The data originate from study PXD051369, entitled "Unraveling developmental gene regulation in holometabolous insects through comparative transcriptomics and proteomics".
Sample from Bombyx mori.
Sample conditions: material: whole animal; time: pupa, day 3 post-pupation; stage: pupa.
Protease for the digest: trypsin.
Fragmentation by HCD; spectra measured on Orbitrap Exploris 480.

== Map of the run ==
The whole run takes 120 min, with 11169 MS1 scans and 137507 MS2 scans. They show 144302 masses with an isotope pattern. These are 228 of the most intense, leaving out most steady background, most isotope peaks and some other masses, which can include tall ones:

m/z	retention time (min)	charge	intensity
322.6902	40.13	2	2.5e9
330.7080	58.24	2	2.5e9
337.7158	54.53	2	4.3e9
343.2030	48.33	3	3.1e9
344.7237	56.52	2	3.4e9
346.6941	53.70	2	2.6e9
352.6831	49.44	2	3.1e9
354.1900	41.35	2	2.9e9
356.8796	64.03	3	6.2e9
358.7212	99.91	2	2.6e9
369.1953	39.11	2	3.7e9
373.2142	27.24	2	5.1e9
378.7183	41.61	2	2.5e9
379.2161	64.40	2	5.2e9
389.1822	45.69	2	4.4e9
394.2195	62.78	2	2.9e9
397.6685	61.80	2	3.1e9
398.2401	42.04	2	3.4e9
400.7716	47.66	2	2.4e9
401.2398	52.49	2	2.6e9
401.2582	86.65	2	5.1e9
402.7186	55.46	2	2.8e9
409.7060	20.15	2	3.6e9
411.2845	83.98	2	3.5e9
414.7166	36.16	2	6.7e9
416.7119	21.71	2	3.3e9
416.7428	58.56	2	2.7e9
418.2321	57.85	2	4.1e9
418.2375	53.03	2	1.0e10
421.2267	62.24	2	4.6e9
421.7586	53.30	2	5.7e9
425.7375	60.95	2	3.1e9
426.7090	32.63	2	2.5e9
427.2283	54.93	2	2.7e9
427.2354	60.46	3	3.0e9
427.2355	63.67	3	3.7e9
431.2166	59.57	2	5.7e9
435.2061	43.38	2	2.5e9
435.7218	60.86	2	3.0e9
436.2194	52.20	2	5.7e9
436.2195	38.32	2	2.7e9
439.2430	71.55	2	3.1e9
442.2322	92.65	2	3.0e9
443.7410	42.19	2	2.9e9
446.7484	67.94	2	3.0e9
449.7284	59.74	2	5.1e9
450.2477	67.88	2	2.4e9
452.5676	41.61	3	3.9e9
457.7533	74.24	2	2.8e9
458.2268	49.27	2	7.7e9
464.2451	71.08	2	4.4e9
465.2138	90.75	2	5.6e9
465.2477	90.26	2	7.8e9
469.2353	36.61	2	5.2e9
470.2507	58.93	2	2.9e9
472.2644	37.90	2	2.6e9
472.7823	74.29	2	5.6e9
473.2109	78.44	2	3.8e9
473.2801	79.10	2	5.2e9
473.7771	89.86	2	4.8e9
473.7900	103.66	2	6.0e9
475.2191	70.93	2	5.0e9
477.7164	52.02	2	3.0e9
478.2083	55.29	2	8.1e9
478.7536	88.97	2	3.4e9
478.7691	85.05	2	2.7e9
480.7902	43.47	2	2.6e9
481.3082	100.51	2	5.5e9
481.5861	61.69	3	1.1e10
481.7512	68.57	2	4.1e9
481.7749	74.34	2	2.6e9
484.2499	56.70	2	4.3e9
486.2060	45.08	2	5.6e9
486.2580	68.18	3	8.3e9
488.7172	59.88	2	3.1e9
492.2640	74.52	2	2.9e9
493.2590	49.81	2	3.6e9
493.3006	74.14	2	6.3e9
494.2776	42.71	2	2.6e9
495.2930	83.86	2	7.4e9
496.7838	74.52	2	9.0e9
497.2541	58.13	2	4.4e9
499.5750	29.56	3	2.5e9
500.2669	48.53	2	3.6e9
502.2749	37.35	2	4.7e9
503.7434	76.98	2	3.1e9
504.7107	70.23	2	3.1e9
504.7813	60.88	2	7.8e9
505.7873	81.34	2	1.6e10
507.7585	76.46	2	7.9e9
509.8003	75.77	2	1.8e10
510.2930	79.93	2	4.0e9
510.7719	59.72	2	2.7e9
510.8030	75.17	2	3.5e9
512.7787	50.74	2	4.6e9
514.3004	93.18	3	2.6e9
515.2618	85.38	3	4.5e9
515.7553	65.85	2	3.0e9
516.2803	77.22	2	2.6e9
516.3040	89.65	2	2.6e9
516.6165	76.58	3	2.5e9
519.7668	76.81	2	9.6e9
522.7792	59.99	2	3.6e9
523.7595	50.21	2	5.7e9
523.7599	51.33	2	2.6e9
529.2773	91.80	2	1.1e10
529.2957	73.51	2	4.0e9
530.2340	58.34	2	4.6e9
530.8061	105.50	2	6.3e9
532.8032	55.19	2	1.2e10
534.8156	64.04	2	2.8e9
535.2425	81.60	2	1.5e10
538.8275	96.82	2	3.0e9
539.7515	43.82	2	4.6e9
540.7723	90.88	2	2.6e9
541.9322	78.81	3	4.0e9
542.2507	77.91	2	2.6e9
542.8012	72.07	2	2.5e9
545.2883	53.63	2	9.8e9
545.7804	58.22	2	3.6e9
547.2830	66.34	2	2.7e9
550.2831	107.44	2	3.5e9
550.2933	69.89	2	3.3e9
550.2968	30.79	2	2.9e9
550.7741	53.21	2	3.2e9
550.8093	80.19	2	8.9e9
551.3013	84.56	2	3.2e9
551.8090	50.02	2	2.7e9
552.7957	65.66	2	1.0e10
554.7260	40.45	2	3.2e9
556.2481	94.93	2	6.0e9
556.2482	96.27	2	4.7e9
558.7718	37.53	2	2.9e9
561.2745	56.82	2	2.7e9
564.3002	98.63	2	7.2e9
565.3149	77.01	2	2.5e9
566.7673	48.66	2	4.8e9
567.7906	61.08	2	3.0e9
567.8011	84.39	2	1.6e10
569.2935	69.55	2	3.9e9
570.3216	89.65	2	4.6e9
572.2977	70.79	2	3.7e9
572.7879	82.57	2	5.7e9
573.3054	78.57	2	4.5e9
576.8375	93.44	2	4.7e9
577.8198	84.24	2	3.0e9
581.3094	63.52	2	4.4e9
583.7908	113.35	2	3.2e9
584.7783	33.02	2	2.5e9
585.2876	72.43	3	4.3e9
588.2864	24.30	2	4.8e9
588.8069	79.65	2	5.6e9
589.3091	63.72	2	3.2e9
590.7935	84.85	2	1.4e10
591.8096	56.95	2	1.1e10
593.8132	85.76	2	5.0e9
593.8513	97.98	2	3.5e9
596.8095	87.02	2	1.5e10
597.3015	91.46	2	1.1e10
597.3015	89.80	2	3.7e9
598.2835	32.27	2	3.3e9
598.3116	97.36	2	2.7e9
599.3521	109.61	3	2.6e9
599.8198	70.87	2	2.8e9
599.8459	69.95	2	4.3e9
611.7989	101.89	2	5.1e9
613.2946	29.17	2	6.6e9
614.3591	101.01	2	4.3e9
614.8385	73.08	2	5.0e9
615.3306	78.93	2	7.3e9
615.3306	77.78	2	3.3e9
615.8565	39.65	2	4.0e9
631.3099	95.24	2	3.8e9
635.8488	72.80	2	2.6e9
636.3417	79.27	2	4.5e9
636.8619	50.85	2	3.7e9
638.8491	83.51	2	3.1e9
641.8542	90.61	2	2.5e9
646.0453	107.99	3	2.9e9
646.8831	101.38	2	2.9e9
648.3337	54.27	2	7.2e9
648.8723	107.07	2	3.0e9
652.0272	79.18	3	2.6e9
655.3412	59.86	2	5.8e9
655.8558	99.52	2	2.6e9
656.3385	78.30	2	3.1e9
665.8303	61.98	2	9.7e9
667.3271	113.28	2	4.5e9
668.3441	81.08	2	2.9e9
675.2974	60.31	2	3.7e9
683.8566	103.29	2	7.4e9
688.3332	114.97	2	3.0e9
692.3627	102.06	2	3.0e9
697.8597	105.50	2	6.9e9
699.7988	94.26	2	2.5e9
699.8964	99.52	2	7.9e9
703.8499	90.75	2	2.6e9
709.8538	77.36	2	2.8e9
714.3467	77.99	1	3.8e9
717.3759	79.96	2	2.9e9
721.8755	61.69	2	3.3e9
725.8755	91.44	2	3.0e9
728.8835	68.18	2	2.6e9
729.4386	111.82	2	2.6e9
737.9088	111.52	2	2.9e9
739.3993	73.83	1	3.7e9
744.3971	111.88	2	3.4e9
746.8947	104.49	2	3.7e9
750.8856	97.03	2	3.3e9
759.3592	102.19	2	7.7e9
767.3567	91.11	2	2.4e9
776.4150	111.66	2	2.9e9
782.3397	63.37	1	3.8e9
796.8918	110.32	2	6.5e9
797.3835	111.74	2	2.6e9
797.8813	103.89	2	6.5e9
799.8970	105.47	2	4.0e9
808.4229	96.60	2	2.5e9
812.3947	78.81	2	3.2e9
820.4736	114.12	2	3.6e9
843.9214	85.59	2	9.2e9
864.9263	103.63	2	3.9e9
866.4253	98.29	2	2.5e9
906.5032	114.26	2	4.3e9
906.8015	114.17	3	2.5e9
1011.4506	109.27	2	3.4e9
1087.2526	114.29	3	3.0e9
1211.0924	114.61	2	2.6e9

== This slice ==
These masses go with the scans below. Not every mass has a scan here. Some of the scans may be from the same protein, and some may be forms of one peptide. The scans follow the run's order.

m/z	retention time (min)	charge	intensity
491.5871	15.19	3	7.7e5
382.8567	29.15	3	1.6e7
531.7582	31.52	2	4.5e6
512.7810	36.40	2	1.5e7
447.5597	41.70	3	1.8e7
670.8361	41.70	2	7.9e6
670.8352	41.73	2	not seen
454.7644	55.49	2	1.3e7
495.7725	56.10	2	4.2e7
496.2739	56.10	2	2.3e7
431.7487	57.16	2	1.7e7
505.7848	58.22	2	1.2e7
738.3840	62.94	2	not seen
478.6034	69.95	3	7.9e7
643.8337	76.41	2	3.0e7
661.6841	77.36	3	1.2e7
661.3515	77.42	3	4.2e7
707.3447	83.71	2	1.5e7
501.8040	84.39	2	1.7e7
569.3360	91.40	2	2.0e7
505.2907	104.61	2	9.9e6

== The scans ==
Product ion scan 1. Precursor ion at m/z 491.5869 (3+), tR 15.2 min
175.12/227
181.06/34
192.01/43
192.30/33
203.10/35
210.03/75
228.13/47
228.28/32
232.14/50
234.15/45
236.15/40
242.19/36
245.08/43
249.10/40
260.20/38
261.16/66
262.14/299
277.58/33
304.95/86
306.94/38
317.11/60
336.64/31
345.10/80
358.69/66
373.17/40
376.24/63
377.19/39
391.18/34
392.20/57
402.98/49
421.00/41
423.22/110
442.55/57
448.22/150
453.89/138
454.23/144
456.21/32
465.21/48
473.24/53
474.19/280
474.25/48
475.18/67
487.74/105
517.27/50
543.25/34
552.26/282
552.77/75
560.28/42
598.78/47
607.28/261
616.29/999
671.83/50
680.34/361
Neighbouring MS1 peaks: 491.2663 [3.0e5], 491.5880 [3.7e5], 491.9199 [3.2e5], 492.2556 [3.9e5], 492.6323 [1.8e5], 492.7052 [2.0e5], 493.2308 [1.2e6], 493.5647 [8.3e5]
Ion assignments:
175.12	y1 +R
560.28	y4 +EQQ
358.69	y5²⁺ +R
423.22	y6²⁺ +E
487.74	y7²⁺ +E
552.26	y8²⁺ +E
616.29	y9²⁺ +Q
680.34	y10²⁺ +K
453.89	y10³⁺
242.19	b2 +LK
543.25	y4-NH3
607.28	y9-H2O²⁺
671.83	y10-NH3²⁺
454.23	y10³⁺ iso1
Hits:
  LKQEEEREQQR (firm)
Protein: Eukaryotic translation initiation factor 5B (A0A8R1WID9)

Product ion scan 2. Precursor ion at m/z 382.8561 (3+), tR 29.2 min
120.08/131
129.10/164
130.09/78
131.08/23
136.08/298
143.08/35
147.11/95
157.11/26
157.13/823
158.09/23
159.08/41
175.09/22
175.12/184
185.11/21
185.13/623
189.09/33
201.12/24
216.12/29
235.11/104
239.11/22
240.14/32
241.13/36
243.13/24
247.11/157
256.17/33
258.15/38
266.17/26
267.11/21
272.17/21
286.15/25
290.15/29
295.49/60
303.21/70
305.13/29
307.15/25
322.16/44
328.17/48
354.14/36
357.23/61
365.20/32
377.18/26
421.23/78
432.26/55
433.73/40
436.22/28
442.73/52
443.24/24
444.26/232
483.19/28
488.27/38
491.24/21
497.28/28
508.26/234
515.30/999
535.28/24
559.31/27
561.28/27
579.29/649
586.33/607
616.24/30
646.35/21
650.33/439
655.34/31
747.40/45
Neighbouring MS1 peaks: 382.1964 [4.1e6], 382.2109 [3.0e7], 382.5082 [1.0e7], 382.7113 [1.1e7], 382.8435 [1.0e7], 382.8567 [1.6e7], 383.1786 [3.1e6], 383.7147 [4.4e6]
Ion assignments:
175.12	y1 +R
303.21	y2 +K
432.26	y3 +E
266.17	y4²⁺ +V
646.35	y5 +D
747.40	y6 +T
442.73	y7²⁺ +H
295.49	y7³⁺
616.24	b5
157.11	y1-H2O
158.09	y1-NH3
365.20	y6-H2O²⁺
433.73	y7-H2O²⁺
235.11	a2
377.18	precursor-NH3³⁺
120.08	immonium F
Hits:
  DFHTDVEKR (good)
Protein: sphinganine-1-phosphate aldolase (A0A8R2QXT7)
Apparently also in the isolation window: LAASVM(ox)R/2 at m/z 382.21, with b2 185.13, b3 256.17, y2 322.16, y3 421.23, y4 508.26, y5 579.29, y6 650.33

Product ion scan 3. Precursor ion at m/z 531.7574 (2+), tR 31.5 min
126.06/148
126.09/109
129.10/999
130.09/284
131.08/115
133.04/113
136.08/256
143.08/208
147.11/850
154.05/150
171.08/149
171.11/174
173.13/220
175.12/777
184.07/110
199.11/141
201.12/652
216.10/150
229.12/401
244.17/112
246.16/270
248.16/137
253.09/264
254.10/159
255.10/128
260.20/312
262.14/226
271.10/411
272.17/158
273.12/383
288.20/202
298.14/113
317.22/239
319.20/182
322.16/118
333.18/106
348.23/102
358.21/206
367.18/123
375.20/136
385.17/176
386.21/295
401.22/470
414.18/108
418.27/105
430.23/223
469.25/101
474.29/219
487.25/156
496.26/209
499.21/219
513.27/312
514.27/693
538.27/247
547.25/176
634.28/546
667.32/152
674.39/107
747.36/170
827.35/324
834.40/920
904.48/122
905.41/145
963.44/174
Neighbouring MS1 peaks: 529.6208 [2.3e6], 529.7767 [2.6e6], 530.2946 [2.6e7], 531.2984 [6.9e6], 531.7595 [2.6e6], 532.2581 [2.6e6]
Ion assignments:
175.12	y1 +R
246.16	y2 +A
375.20	y3 +E
547.25	y5 +GD
634.28	y6 +S
747.36	y7 +L
834.40	y8 +S
963.44	y9 +E
229.12	b2 +VE
298.14	b3-H2O
201.12	a2
Hits:
  VESLSGDEAR (firm)
Protein: Dermal papilla derived protein 13 (Q2F609)

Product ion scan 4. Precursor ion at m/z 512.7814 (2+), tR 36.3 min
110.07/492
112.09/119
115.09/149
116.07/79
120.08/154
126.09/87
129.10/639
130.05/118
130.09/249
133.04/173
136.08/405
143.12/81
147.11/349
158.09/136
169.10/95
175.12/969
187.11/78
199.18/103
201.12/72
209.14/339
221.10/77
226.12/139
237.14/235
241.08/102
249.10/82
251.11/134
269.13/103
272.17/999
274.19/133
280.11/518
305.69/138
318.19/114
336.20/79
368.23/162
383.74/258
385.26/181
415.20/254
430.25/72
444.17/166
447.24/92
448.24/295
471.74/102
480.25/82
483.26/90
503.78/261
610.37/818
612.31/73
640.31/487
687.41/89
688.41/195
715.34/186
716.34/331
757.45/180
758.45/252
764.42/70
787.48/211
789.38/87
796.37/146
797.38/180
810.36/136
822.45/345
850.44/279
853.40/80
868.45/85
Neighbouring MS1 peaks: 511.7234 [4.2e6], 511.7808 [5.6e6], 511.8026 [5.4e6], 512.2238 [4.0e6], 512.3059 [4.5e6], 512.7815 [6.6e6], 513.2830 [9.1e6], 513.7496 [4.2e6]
Ion assignments:
175.12	y1 +R
385.26	y3 +PL
610.37	y5 +PQ
305.69	y5²⁺
383.74	y6²⁺ +R
130.05	b1 +(ac)-S
415.20	b3 +ER
640.31	b5 +PQ
850.44	b7 +PL
158.09	y1-NH3
368.23	y3-NH3
241.08	b2-H2O
822.45	a7
503.78	precursor-H2O²⁺
112.09	immonium R-NH3
Hits:
  (ac)-SERPQPLR (fair)
Protein: sphinganine-1-phosphate aldolase (A0A8R2QXT7), if the peptide is right

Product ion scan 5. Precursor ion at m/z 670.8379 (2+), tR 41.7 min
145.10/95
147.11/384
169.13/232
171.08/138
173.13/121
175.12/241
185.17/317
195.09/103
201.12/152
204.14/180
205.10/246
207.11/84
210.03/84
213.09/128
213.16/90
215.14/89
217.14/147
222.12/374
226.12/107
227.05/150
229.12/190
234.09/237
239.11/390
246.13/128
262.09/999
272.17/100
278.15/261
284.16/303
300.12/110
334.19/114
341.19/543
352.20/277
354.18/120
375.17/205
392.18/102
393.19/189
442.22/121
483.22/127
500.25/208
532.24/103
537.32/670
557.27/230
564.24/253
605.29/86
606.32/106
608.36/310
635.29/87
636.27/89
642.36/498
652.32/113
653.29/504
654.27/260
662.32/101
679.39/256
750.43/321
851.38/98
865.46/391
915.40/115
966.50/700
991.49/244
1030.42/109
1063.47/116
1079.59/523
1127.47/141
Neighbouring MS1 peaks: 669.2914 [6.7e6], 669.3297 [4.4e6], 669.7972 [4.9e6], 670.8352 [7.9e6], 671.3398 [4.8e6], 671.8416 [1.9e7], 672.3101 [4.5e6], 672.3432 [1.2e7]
Ion assignments:
147.11	y1 +K
204.14	y2 +G
341.19	y3 +H
537.32	y5 +PV
608.36	y6 +A
679.39	y7 +A
750.43	y8 +A
865.46	y9 +D
966.50	y10 +T
1079.59	y11 +L
262.09	b2 +TC(cam)
375.17	b3 +L
234.09	a2
662.32	precursor-NH3²⁺
334.19	PVH internal
Hits:
  TC(cam)LTDAAAPVHGK (firm)
Protein: sphinganine-1-phosphate aldolase (A0A8R2QXT7)

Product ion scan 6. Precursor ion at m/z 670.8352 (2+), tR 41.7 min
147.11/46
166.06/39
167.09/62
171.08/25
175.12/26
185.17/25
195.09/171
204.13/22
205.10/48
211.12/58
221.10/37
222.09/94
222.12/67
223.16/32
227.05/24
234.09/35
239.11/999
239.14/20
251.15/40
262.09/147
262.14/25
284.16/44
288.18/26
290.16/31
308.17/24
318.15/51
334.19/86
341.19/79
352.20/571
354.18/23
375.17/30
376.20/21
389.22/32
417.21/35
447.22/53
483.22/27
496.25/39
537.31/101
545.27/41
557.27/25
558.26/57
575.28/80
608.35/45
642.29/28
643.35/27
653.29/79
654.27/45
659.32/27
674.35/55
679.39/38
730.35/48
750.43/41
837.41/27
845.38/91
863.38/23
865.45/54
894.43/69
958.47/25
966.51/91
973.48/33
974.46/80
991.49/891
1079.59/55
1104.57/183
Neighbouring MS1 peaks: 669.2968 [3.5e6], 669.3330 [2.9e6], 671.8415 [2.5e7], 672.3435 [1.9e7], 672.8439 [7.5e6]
Same precursor as scan 5 and at about the same time. The peaks in common include scan 5's y3, y5, y6, y7, y8, y9, y10 and y11.
Ion assignments:
147.11	y1 +K
204.13	y2 +G
341.19	y3 +H
537.31	y5 +PV
608.35	y6 +A
679.39	y7 +A
750.43	y8 +A
865.45	y9 +D
966.51	y10 +T
1079.59	y11 +L
262.09	b2 +TC(cam)
375.17	b3 +L
234.09	a2
Hits:
  TC(cam)LTDAAAPVHGK (good)
Protein: sphinganine-1-phosphate aldolase (A0A8R2QXT7)

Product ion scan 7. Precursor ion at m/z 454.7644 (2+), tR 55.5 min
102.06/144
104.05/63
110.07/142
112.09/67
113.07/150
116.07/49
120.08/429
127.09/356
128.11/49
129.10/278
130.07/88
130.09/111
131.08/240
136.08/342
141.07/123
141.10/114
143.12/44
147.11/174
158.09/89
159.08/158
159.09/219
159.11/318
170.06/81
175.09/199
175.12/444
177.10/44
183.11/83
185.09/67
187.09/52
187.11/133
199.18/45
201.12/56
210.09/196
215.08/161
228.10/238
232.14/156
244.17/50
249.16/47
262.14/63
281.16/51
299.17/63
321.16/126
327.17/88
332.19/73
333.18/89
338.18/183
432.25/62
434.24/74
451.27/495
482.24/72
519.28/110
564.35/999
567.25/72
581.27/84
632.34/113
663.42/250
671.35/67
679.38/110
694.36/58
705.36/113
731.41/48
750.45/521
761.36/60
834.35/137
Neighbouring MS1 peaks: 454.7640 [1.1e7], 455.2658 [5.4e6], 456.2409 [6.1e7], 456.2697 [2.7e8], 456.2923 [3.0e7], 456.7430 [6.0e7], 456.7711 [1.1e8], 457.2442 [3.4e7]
Ion assignments:
175.12	y1 +R
338.18	y2 +Y
451.27	y3 +L
564.35	y4 +I
663.42	y5 +V
750.45	y6 +S
159.08	b2 +GT
158.09	y1-NH3
321.16	y2-NH3
434.24	y3-NH3
141.07	b2-H2O
228.10	b3-H2O
327.17	b4-H2O
131.08	a2
159.11	SV-CO internal
187.11	SV internal
112.09	immonium R-NH3
136.08	immonium Y
Hits:
  GTSVILYR (firm)
Protein: sphinganine-1-phosphate aldolase (A0A8R2QXT7)

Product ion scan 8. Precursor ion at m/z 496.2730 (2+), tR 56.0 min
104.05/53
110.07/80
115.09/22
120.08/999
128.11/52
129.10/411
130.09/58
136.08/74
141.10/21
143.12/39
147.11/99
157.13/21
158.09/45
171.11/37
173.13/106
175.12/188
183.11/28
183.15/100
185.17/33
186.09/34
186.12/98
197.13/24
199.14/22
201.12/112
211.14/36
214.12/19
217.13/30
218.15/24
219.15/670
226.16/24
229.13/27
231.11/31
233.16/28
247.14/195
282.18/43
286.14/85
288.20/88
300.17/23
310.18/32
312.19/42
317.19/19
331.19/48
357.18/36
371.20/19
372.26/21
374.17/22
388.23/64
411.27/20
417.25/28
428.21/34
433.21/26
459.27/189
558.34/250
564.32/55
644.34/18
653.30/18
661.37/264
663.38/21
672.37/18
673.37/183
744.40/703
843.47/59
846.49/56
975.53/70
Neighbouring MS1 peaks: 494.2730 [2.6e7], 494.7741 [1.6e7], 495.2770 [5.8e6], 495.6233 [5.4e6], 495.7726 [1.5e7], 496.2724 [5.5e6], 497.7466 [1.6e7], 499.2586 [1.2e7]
Ion assignments:
175.12	y1 +R
317.19	y3 +AA
388.23	y4 +A
459.27	y5 +A
558.34	y6 +V
673.37	y7 +D
744.40	y8 +A
843.47	y9 +V
247.14	b2 +FV
433.21	b4 +AD
158.09	y1-NH3
371.20	y4-NH3
229.13	b2-H2O
219.15	a2
143.12	VA-CO internal
171.11	VA internal
214.12	AAA internal
286.14	VAD internal
357.18	ADVA internal
120.08	immonium F
Hits:
  FVADVAAAAR with an M+1 precursor (firm)
Protein: sphinganine-1-phosphate aldolase (A0A8R2QXT7)

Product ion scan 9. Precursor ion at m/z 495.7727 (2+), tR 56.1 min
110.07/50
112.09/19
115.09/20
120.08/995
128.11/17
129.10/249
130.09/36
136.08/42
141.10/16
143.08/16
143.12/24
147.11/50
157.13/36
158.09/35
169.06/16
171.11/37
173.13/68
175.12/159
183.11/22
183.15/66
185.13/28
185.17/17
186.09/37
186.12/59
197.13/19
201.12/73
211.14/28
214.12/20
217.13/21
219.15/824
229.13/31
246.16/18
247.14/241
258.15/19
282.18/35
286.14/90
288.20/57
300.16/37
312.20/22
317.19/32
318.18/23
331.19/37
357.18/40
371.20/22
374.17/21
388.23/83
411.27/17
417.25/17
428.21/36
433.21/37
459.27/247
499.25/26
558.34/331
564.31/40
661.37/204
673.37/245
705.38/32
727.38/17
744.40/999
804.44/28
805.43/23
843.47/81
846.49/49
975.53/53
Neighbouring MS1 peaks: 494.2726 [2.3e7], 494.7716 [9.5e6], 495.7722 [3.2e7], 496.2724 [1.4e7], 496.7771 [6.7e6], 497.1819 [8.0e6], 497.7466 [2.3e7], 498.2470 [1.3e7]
Ion assignments:
175.12	y1 +R
246.16	y2 +A
317.19	y3 +A
388.23	y4 +A
459.27	y5 +A
558.34	y6 +V
673.37	y7 +D
744.40	y8 +A
843.47	y9 +V
247.14	b2 +FV
318.18	b3 +A
433.21	b4 +D
158.09	y1-NH3
371.20	y4-NH3
727.38	b8-H2O
219.15	a2
115.09	AA-CO internal
143.08	AA internal
143.12	VA-CO internal
171.11	VA internal
214.12	AAA internal
286.14	VAD internal
357.18	ADVA internal
112.09	immonium R-NH3
120.08	immonium F
Hits:
  FVADVAAAAR (firm)
Protein: sphinganine-1-phosphate aldolase (A0A8R2QXT7)

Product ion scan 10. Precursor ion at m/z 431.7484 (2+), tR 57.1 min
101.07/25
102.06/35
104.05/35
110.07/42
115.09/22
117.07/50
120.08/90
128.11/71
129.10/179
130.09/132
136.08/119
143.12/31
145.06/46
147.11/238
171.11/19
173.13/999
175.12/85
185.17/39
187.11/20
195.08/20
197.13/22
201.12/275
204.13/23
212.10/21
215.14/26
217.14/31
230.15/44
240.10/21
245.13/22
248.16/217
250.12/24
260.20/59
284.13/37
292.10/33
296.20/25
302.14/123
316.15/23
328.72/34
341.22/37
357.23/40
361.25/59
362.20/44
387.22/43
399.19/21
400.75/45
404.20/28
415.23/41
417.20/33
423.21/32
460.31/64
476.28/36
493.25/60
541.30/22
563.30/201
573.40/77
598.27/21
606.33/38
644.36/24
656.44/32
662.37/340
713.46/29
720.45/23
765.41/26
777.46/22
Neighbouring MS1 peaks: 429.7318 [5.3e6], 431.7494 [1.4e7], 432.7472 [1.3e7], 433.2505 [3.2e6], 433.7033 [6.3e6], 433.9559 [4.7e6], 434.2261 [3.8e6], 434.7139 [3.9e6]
Ion assignments:
147.11	y1 +K
248.16	y2 +T
361.25	y3 +I
563.30	y5 +SD
662.37	y6 +V
201.12	b2 +SL
387.22	b4 +VS
129.10	y1-H2O
130.09	y1-NH3
230.15	y2-H2O
644.36	y6-H2O
173.13	a2
187.11	VS internal
197.13	IT-H2O internal
215.14	IT internal
284.13	VSD-H2O internal
302.14	VSD internal
316.15	SDI internal
417.20	SDIT internal
Hits:
  SLVSDITK (firm)
Protein: sphinganine-1-phosphate aldolase (A0A8R2QXT7)

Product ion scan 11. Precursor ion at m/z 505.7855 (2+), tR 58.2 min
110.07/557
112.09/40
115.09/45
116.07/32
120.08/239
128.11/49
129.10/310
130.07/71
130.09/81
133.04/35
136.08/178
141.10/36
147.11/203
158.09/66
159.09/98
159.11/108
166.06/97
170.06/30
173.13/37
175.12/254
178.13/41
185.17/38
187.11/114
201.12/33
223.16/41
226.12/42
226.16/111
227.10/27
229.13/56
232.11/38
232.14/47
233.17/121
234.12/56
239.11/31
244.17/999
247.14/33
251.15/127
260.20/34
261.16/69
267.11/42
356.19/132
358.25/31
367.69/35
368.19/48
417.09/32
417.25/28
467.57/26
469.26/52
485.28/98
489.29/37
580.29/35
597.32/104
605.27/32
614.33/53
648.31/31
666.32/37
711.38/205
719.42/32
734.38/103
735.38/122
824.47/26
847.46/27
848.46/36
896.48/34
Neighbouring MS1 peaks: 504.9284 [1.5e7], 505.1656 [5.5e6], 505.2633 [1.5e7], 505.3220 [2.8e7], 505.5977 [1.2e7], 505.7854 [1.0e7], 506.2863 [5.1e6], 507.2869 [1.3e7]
Ion assignments:
175.12	y1 +R
232.14	y2 +G
485.28	y5 +GPV
614.33	y6 +E
711.38	y7 +P
356.19	y7²⁺
824.47	y8 +L
187.11	b2 +SV
158.09	y1-NH3
159.11	a2
112.09	immonium R-NH3
Hits:
  SVLPEGPVGR (firm)
Protein: Patj homolog (A0A8R2ANM8)
Apparently also in the isolation window: LHEANTLHQFFR/3 at m/z 504.93, with b2 251.15, y4 597.32, b6 666.32, y5 734.38, y6 847.46

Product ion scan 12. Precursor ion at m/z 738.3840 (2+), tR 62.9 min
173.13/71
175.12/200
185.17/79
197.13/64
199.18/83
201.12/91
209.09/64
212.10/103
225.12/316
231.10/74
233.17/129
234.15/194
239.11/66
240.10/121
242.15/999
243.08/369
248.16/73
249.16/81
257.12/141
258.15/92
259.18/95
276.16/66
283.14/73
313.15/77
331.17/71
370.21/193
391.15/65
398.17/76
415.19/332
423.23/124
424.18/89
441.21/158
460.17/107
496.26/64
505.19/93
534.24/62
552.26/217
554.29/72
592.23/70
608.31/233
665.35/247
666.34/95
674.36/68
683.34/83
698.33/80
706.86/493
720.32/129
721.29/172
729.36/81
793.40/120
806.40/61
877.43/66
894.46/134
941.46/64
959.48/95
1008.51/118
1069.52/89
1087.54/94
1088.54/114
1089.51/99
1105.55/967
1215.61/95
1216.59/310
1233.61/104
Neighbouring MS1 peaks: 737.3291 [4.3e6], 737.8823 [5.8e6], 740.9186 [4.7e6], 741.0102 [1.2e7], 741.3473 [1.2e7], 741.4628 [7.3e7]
Ion assignments:
276.16	y2 +EK
423.23	y3 +F
552.26	y4 +E
665.35	y5 +L
793.40	y6 +Q
894.46	y7 +T
1008.51	y8 +N
1105.55	y9 +P
1233.61	y10 +Q
242.15	b2 +LQ
370.21	b3 +Q
258.15	y2-H2O
877.43	y7-NH3
1087.54	y9-H2O
1088.54	y9-NH3
1215.61	y10-H2O
1216.59	y10-NH3
608.31	y10-H2O²⁺
225.12	b2-NH3
729.36	precursor-NH3²⁺
212.10	PN internal
257.12	QQ internal
313.15	PNT internal
441.21	QPNT internal
683.34	PNTQLE internal
Hits:
  LQQPNTQLEFEK with an M+1 precursor (firm)
Protein: Eukaryotic translation initiation factor 5B (A0A8R1WID9)

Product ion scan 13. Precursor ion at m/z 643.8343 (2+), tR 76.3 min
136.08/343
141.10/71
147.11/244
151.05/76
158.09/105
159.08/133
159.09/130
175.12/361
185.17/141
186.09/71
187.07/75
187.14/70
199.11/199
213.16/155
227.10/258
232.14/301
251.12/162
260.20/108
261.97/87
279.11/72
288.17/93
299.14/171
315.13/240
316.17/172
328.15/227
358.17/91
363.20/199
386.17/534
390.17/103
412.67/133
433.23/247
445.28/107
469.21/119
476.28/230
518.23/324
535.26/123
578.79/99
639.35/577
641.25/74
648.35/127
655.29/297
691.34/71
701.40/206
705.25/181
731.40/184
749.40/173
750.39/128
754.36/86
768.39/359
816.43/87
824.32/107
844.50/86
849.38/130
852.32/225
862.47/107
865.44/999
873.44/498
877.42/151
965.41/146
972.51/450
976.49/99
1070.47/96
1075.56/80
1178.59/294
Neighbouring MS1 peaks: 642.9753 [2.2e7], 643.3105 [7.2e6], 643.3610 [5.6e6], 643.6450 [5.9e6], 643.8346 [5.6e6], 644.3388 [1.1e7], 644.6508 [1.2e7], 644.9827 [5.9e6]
Ion assignments: nothing assigned
Hits: unidentified

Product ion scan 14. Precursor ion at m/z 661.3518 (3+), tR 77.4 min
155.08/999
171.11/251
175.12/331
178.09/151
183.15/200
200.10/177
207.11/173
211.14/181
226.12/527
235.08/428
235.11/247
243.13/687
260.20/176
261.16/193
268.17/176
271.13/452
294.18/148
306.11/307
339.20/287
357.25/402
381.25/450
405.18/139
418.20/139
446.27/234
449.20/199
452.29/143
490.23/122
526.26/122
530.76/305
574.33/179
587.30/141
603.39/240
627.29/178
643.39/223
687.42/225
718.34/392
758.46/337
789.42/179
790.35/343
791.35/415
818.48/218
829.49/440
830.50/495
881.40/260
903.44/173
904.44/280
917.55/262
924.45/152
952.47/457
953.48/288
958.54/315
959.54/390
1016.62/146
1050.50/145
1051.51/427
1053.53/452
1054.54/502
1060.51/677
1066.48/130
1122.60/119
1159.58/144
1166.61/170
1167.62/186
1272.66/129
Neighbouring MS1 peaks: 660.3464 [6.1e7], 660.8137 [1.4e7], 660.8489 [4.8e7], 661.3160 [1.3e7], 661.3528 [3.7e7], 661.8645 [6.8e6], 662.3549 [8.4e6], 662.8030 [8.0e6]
Ion assignments:
1060.51	y10
530.76	y10²⁺
1159.58	y11 +V
1272.66	y12 +I
171.11	b2 +GI
Hits:
  GISNPQIIVPSTAHSAFDK (tentative)
Protein: sphinganine-1-phosphate aldolase (A0A8R2QXT7), if the peptide is right

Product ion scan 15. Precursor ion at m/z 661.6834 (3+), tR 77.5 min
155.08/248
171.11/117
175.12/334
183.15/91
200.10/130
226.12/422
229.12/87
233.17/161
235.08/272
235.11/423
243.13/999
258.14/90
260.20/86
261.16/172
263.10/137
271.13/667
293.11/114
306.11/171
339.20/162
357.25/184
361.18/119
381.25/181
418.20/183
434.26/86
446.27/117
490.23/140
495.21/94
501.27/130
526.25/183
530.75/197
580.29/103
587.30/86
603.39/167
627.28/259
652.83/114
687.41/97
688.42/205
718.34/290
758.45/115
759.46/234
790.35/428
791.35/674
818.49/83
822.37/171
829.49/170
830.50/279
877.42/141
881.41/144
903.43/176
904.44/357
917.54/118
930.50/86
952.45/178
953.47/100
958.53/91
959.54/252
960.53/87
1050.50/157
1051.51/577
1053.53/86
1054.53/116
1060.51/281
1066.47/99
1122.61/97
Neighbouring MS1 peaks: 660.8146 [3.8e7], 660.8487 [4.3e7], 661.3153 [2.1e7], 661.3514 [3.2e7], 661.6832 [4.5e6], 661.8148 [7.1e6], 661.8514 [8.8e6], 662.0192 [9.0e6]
Ion assignments:
1060.51	y10
530.75	y10²⁺
580.29	y11²⁺ +V
171.11	b2 +GI
258.14	b3 +S
Hits:
  GISNPQIIVPSTAHSAFDK with an M+1 precursor (speculative)
Protein: sphinganine-1-phosphate aldolase (A0A8R2QXT7), if the peptide is right

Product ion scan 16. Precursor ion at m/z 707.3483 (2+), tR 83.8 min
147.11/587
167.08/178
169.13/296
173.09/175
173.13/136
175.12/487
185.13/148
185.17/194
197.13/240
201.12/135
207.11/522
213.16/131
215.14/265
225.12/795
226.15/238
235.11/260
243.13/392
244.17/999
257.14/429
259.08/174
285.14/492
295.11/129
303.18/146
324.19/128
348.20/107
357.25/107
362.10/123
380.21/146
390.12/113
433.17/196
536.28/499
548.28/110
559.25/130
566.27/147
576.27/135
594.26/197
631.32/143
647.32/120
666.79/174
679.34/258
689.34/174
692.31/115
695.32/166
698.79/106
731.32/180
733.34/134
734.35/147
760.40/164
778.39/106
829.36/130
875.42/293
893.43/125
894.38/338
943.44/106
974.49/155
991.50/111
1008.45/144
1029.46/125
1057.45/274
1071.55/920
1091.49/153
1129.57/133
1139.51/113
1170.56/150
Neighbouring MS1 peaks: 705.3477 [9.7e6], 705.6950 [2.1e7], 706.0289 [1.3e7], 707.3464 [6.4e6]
Ion assignments:
147.11	y1 +K
244.17	y2 +P
357.25	y3 +L
1129.57	y9
285.14	b2 +HF
731.32	b6
894.38	b7 +Y
1057.45	b8 +Y
226.15	y2-H2O
380.21	b3-H2O
257.14	a2
1029.46	a8
Hits:
  HFIDSMYYLPK (firm)
Protein: sphinganine-1-phosphate aldolase (A0A8R2QXT7)

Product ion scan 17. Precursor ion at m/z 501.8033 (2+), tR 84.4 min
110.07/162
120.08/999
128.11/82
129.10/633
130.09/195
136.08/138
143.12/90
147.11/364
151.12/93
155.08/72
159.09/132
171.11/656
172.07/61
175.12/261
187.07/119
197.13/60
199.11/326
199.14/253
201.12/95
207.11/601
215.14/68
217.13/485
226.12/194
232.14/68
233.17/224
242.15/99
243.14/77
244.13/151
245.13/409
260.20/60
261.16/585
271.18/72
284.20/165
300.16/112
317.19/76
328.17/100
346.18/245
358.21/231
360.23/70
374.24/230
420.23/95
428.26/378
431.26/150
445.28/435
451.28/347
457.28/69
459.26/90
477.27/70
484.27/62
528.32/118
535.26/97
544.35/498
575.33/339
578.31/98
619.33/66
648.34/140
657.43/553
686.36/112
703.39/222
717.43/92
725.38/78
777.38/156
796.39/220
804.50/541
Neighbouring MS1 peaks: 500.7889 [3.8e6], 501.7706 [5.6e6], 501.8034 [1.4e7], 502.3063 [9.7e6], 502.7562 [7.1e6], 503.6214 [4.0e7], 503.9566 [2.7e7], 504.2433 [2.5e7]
Ion assignments:
147.11	y1 +K
261.16	y2 +N
374.24	y3 +L
445.28	y4 +A
544.35	y5 +V
657.43	y6 +L
804.50	y7 +F
451.28	y8²⁺ +P
199.11	b2 +TP
346.18	b3 +F
459.26	b4 +L
129.10	y1-H2O
130.09	y1-NH3
244.13	y2-NH3
328.17	b3-H2O
171.11	a2
431.26	a4
217.13	PF-CO internal
245.13	PF internal
284.20	LVA internal
358.21	PFL internal
360.23	FLV internal
457.28	PFLV internal
528.32	PFLVA internal
120.08	immonium F
Hits:
  TPFLVALNK (firm)
Protein: Eukaryotic translation initiation factor 5B (A0A8R1WID9)

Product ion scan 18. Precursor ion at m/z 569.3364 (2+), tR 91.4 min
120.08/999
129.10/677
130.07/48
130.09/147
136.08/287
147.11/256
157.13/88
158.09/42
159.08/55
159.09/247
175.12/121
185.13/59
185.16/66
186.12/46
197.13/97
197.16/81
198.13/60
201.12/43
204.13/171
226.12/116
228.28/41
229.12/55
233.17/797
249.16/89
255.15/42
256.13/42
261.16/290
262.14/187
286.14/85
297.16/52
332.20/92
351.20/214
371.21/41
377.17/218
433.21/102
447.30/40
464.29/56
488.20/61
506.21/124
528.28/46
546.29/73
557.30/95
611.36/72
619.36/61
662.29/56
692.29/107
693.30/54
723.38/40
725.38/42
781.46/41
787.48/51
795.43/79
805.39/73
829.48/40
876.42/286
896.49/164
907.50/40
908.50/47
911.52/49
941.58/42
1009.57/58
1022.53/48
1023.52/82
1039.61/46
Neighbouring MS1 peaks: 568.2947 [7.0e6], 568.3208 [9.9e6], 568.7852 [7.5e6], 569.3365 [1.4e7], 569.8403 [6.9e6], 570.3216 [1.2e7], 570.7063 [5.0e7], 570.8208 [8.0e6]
Ion assignments:
147.11	y1 +K
204.13	y2 +G
351.20	y3 +F
464.29	y4 +I
611.36	y5 +F
781.46	y7 +GI
896.49	y8 +D
1009.57	y9 +I
787.48	b7
129.10	y1-H2O
130.09	y1-NH3
186.12	y2-H2O
286.14	IDG internal
433.21	DGIF internal
120.08	immonium F
Hits:
  KIDGIFIFGK (firm)
Protein: sphinganine-1-phosphate aldolase (A0A8R2QXT7)

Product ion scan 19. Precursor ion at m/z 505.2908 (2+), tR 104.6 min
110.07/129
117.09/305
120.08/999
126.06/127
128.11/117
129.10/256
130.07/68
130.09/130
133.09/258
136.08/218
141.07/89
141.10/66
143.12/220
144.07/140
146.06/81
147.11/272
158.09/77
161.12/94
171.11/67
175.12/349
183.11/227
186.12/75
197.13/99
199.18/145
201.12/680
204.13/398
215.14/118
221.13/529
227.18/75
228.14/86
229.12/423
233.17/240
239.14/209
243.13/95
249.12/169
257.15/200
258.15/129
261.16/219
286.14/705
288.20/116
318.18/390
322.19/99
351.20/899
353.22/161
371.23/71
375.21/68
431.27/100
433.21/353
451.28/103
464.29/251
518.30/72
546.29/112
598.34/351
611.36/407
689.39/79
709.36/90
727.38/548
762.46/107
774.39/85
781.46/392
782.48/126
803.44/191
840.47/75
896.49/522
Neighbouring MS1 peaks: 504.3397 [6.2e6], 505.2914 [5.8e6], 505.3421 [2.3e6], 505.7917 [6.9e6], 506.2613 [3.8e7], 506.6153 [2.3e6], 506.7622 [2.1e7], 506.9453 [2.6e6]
Compared with scan 18, this peptide measures about 128.09 Da lighter. Recurring here: that scan's y1, y2, y3, y4, y5, y7 and y8.
Ion assignments:
147.11	y1 +K
204.13	y2 +G
351.20	y3 +F
464.29	y4 +I
611.36	y5 +F
781.46	y7 +GI
896.49	y8 +D
229.12	b2 +ID
286.14	b3 +G
546.29	b5 +IF
129.10	y1-H2O
130.09	y1-NH3
186.12	y2-H2O
201.12	a2
258.15	a3
518.30	a5
143.12	GI-CO internal
171.11	GI internal
233.17	IF-CO internal
261.16	IF internal
318.18	GIF internal
431.27	GIFI internal
433.21	DGIF internal
120.08	immonium F
Hits:
  IDGIFIFGK (firm)
Protein: sphinganine-1-phosphate aldolase (A0A8R2QXT7)

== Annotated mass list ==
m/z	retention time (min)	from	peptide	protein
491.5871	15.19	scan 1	LKQEEEREQQR	Eukaryotic translation initiation factor 5B (A0A8R1WID9)
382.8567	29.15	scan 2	DFHTDVEKR	sphinganine-1-phosphate aldolase (A0A8R2QXT7)
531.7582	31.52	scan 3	VESLSGDEAR	Dermal papilla derived protein 13 (Q2F609)
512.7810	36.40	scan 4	(ac)-SERPQPLR (uncertain)	sphinganine-1-phosphate aldolase (A0A8R2QXT7), if the peptide is right
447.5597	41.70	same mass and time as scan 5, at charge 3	TC(cam)LTDAAAPVHGK	sphinganine-1-phosphate aldolase (A0A8R2QXT7)
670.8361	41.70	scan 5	TC(cam)LTDAAAPVHGK	sphinganine-1-phosphate aldolase (A0A8R2QXT7)
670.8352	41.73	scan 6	TC(cam)LTDAAAPVHGK	sphinganine-1-phosphate aldolase (A0A8R2QXT7)
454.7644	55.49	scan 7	GTSVILYR	sphinganine-1-phosphate aldolase (A0A8R2QXT7)
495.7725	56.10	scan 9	FVADVAAAAR	sphinganine-1-phosphate aldolase (A0A8R2QXT7)
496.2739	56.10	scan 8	FVADVAAAAR with an M+1 precursor	sphinganine-1-phosphate aldolase (A0A8R2QXT7)
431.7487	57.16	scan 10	SLVSDITK	sphinganine-1-phosphate aldolase (A0A8R2QXT7)
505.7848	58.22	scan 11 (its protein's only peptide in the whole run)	SVLPEGPVGR	Patj homolog (A0A8R2ANM8) (rests on one peptide)
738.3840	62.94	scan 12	LQQPNTQLEFEK with an M+1 precursor	Eukaryotic translation initiation factor 5B (A0A8R1WID9)
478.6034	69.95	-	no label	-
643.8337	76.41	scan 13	no label	-
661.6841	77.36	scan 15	GISNPQIIVPSTAHSAFDK with an M+1 precursor (only a guess)	sphinganine-1-phosphate aldolase (A0A8R2QXT7), if the peptide is right
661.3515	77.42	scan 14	GISNPQIIVPSTAHSAFDK (uncertain)	sphinganine-1-phosphate aldolase (A0A8R2QXT7), if the peptide is right
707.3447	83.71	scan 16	HFIDSMYYLPK	sphinganine-1-phosphate aldolase (A0A8R2QXT7)
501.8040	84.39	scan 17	TPFLVALNK	Eukaryotic translation initiation factor 5B (A0A8R1WID9)
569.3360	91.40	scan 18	KIDGIFIFGK	sphinganine-1-phosphate aldolase (A0A8R2QXT7)
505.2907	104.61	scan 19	IDGIFIFGK	sphinganine-1-phosphate aldolase (A0A8R2QXT7)

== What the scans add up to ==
- Scans 1, 12 and 17: 3 peptides of Eukaryotic translation initiation factor 5B (A0A8R1WID9). These scans cover residues 360-370, 709-717 and 738-749 of its 1180 residues.
- Scans 2, 5, 6, 7, 8, 9, 10, 16, 18 and 19: 8 peptides of sphinganine-1-phosphate aldolase (A0A8R2QXT7). These scans cover residues 79-87, 342-349, 418-427, 482-504 and 518-536 of its 540 residues. Scans 4, 14 and 15 may belong here too.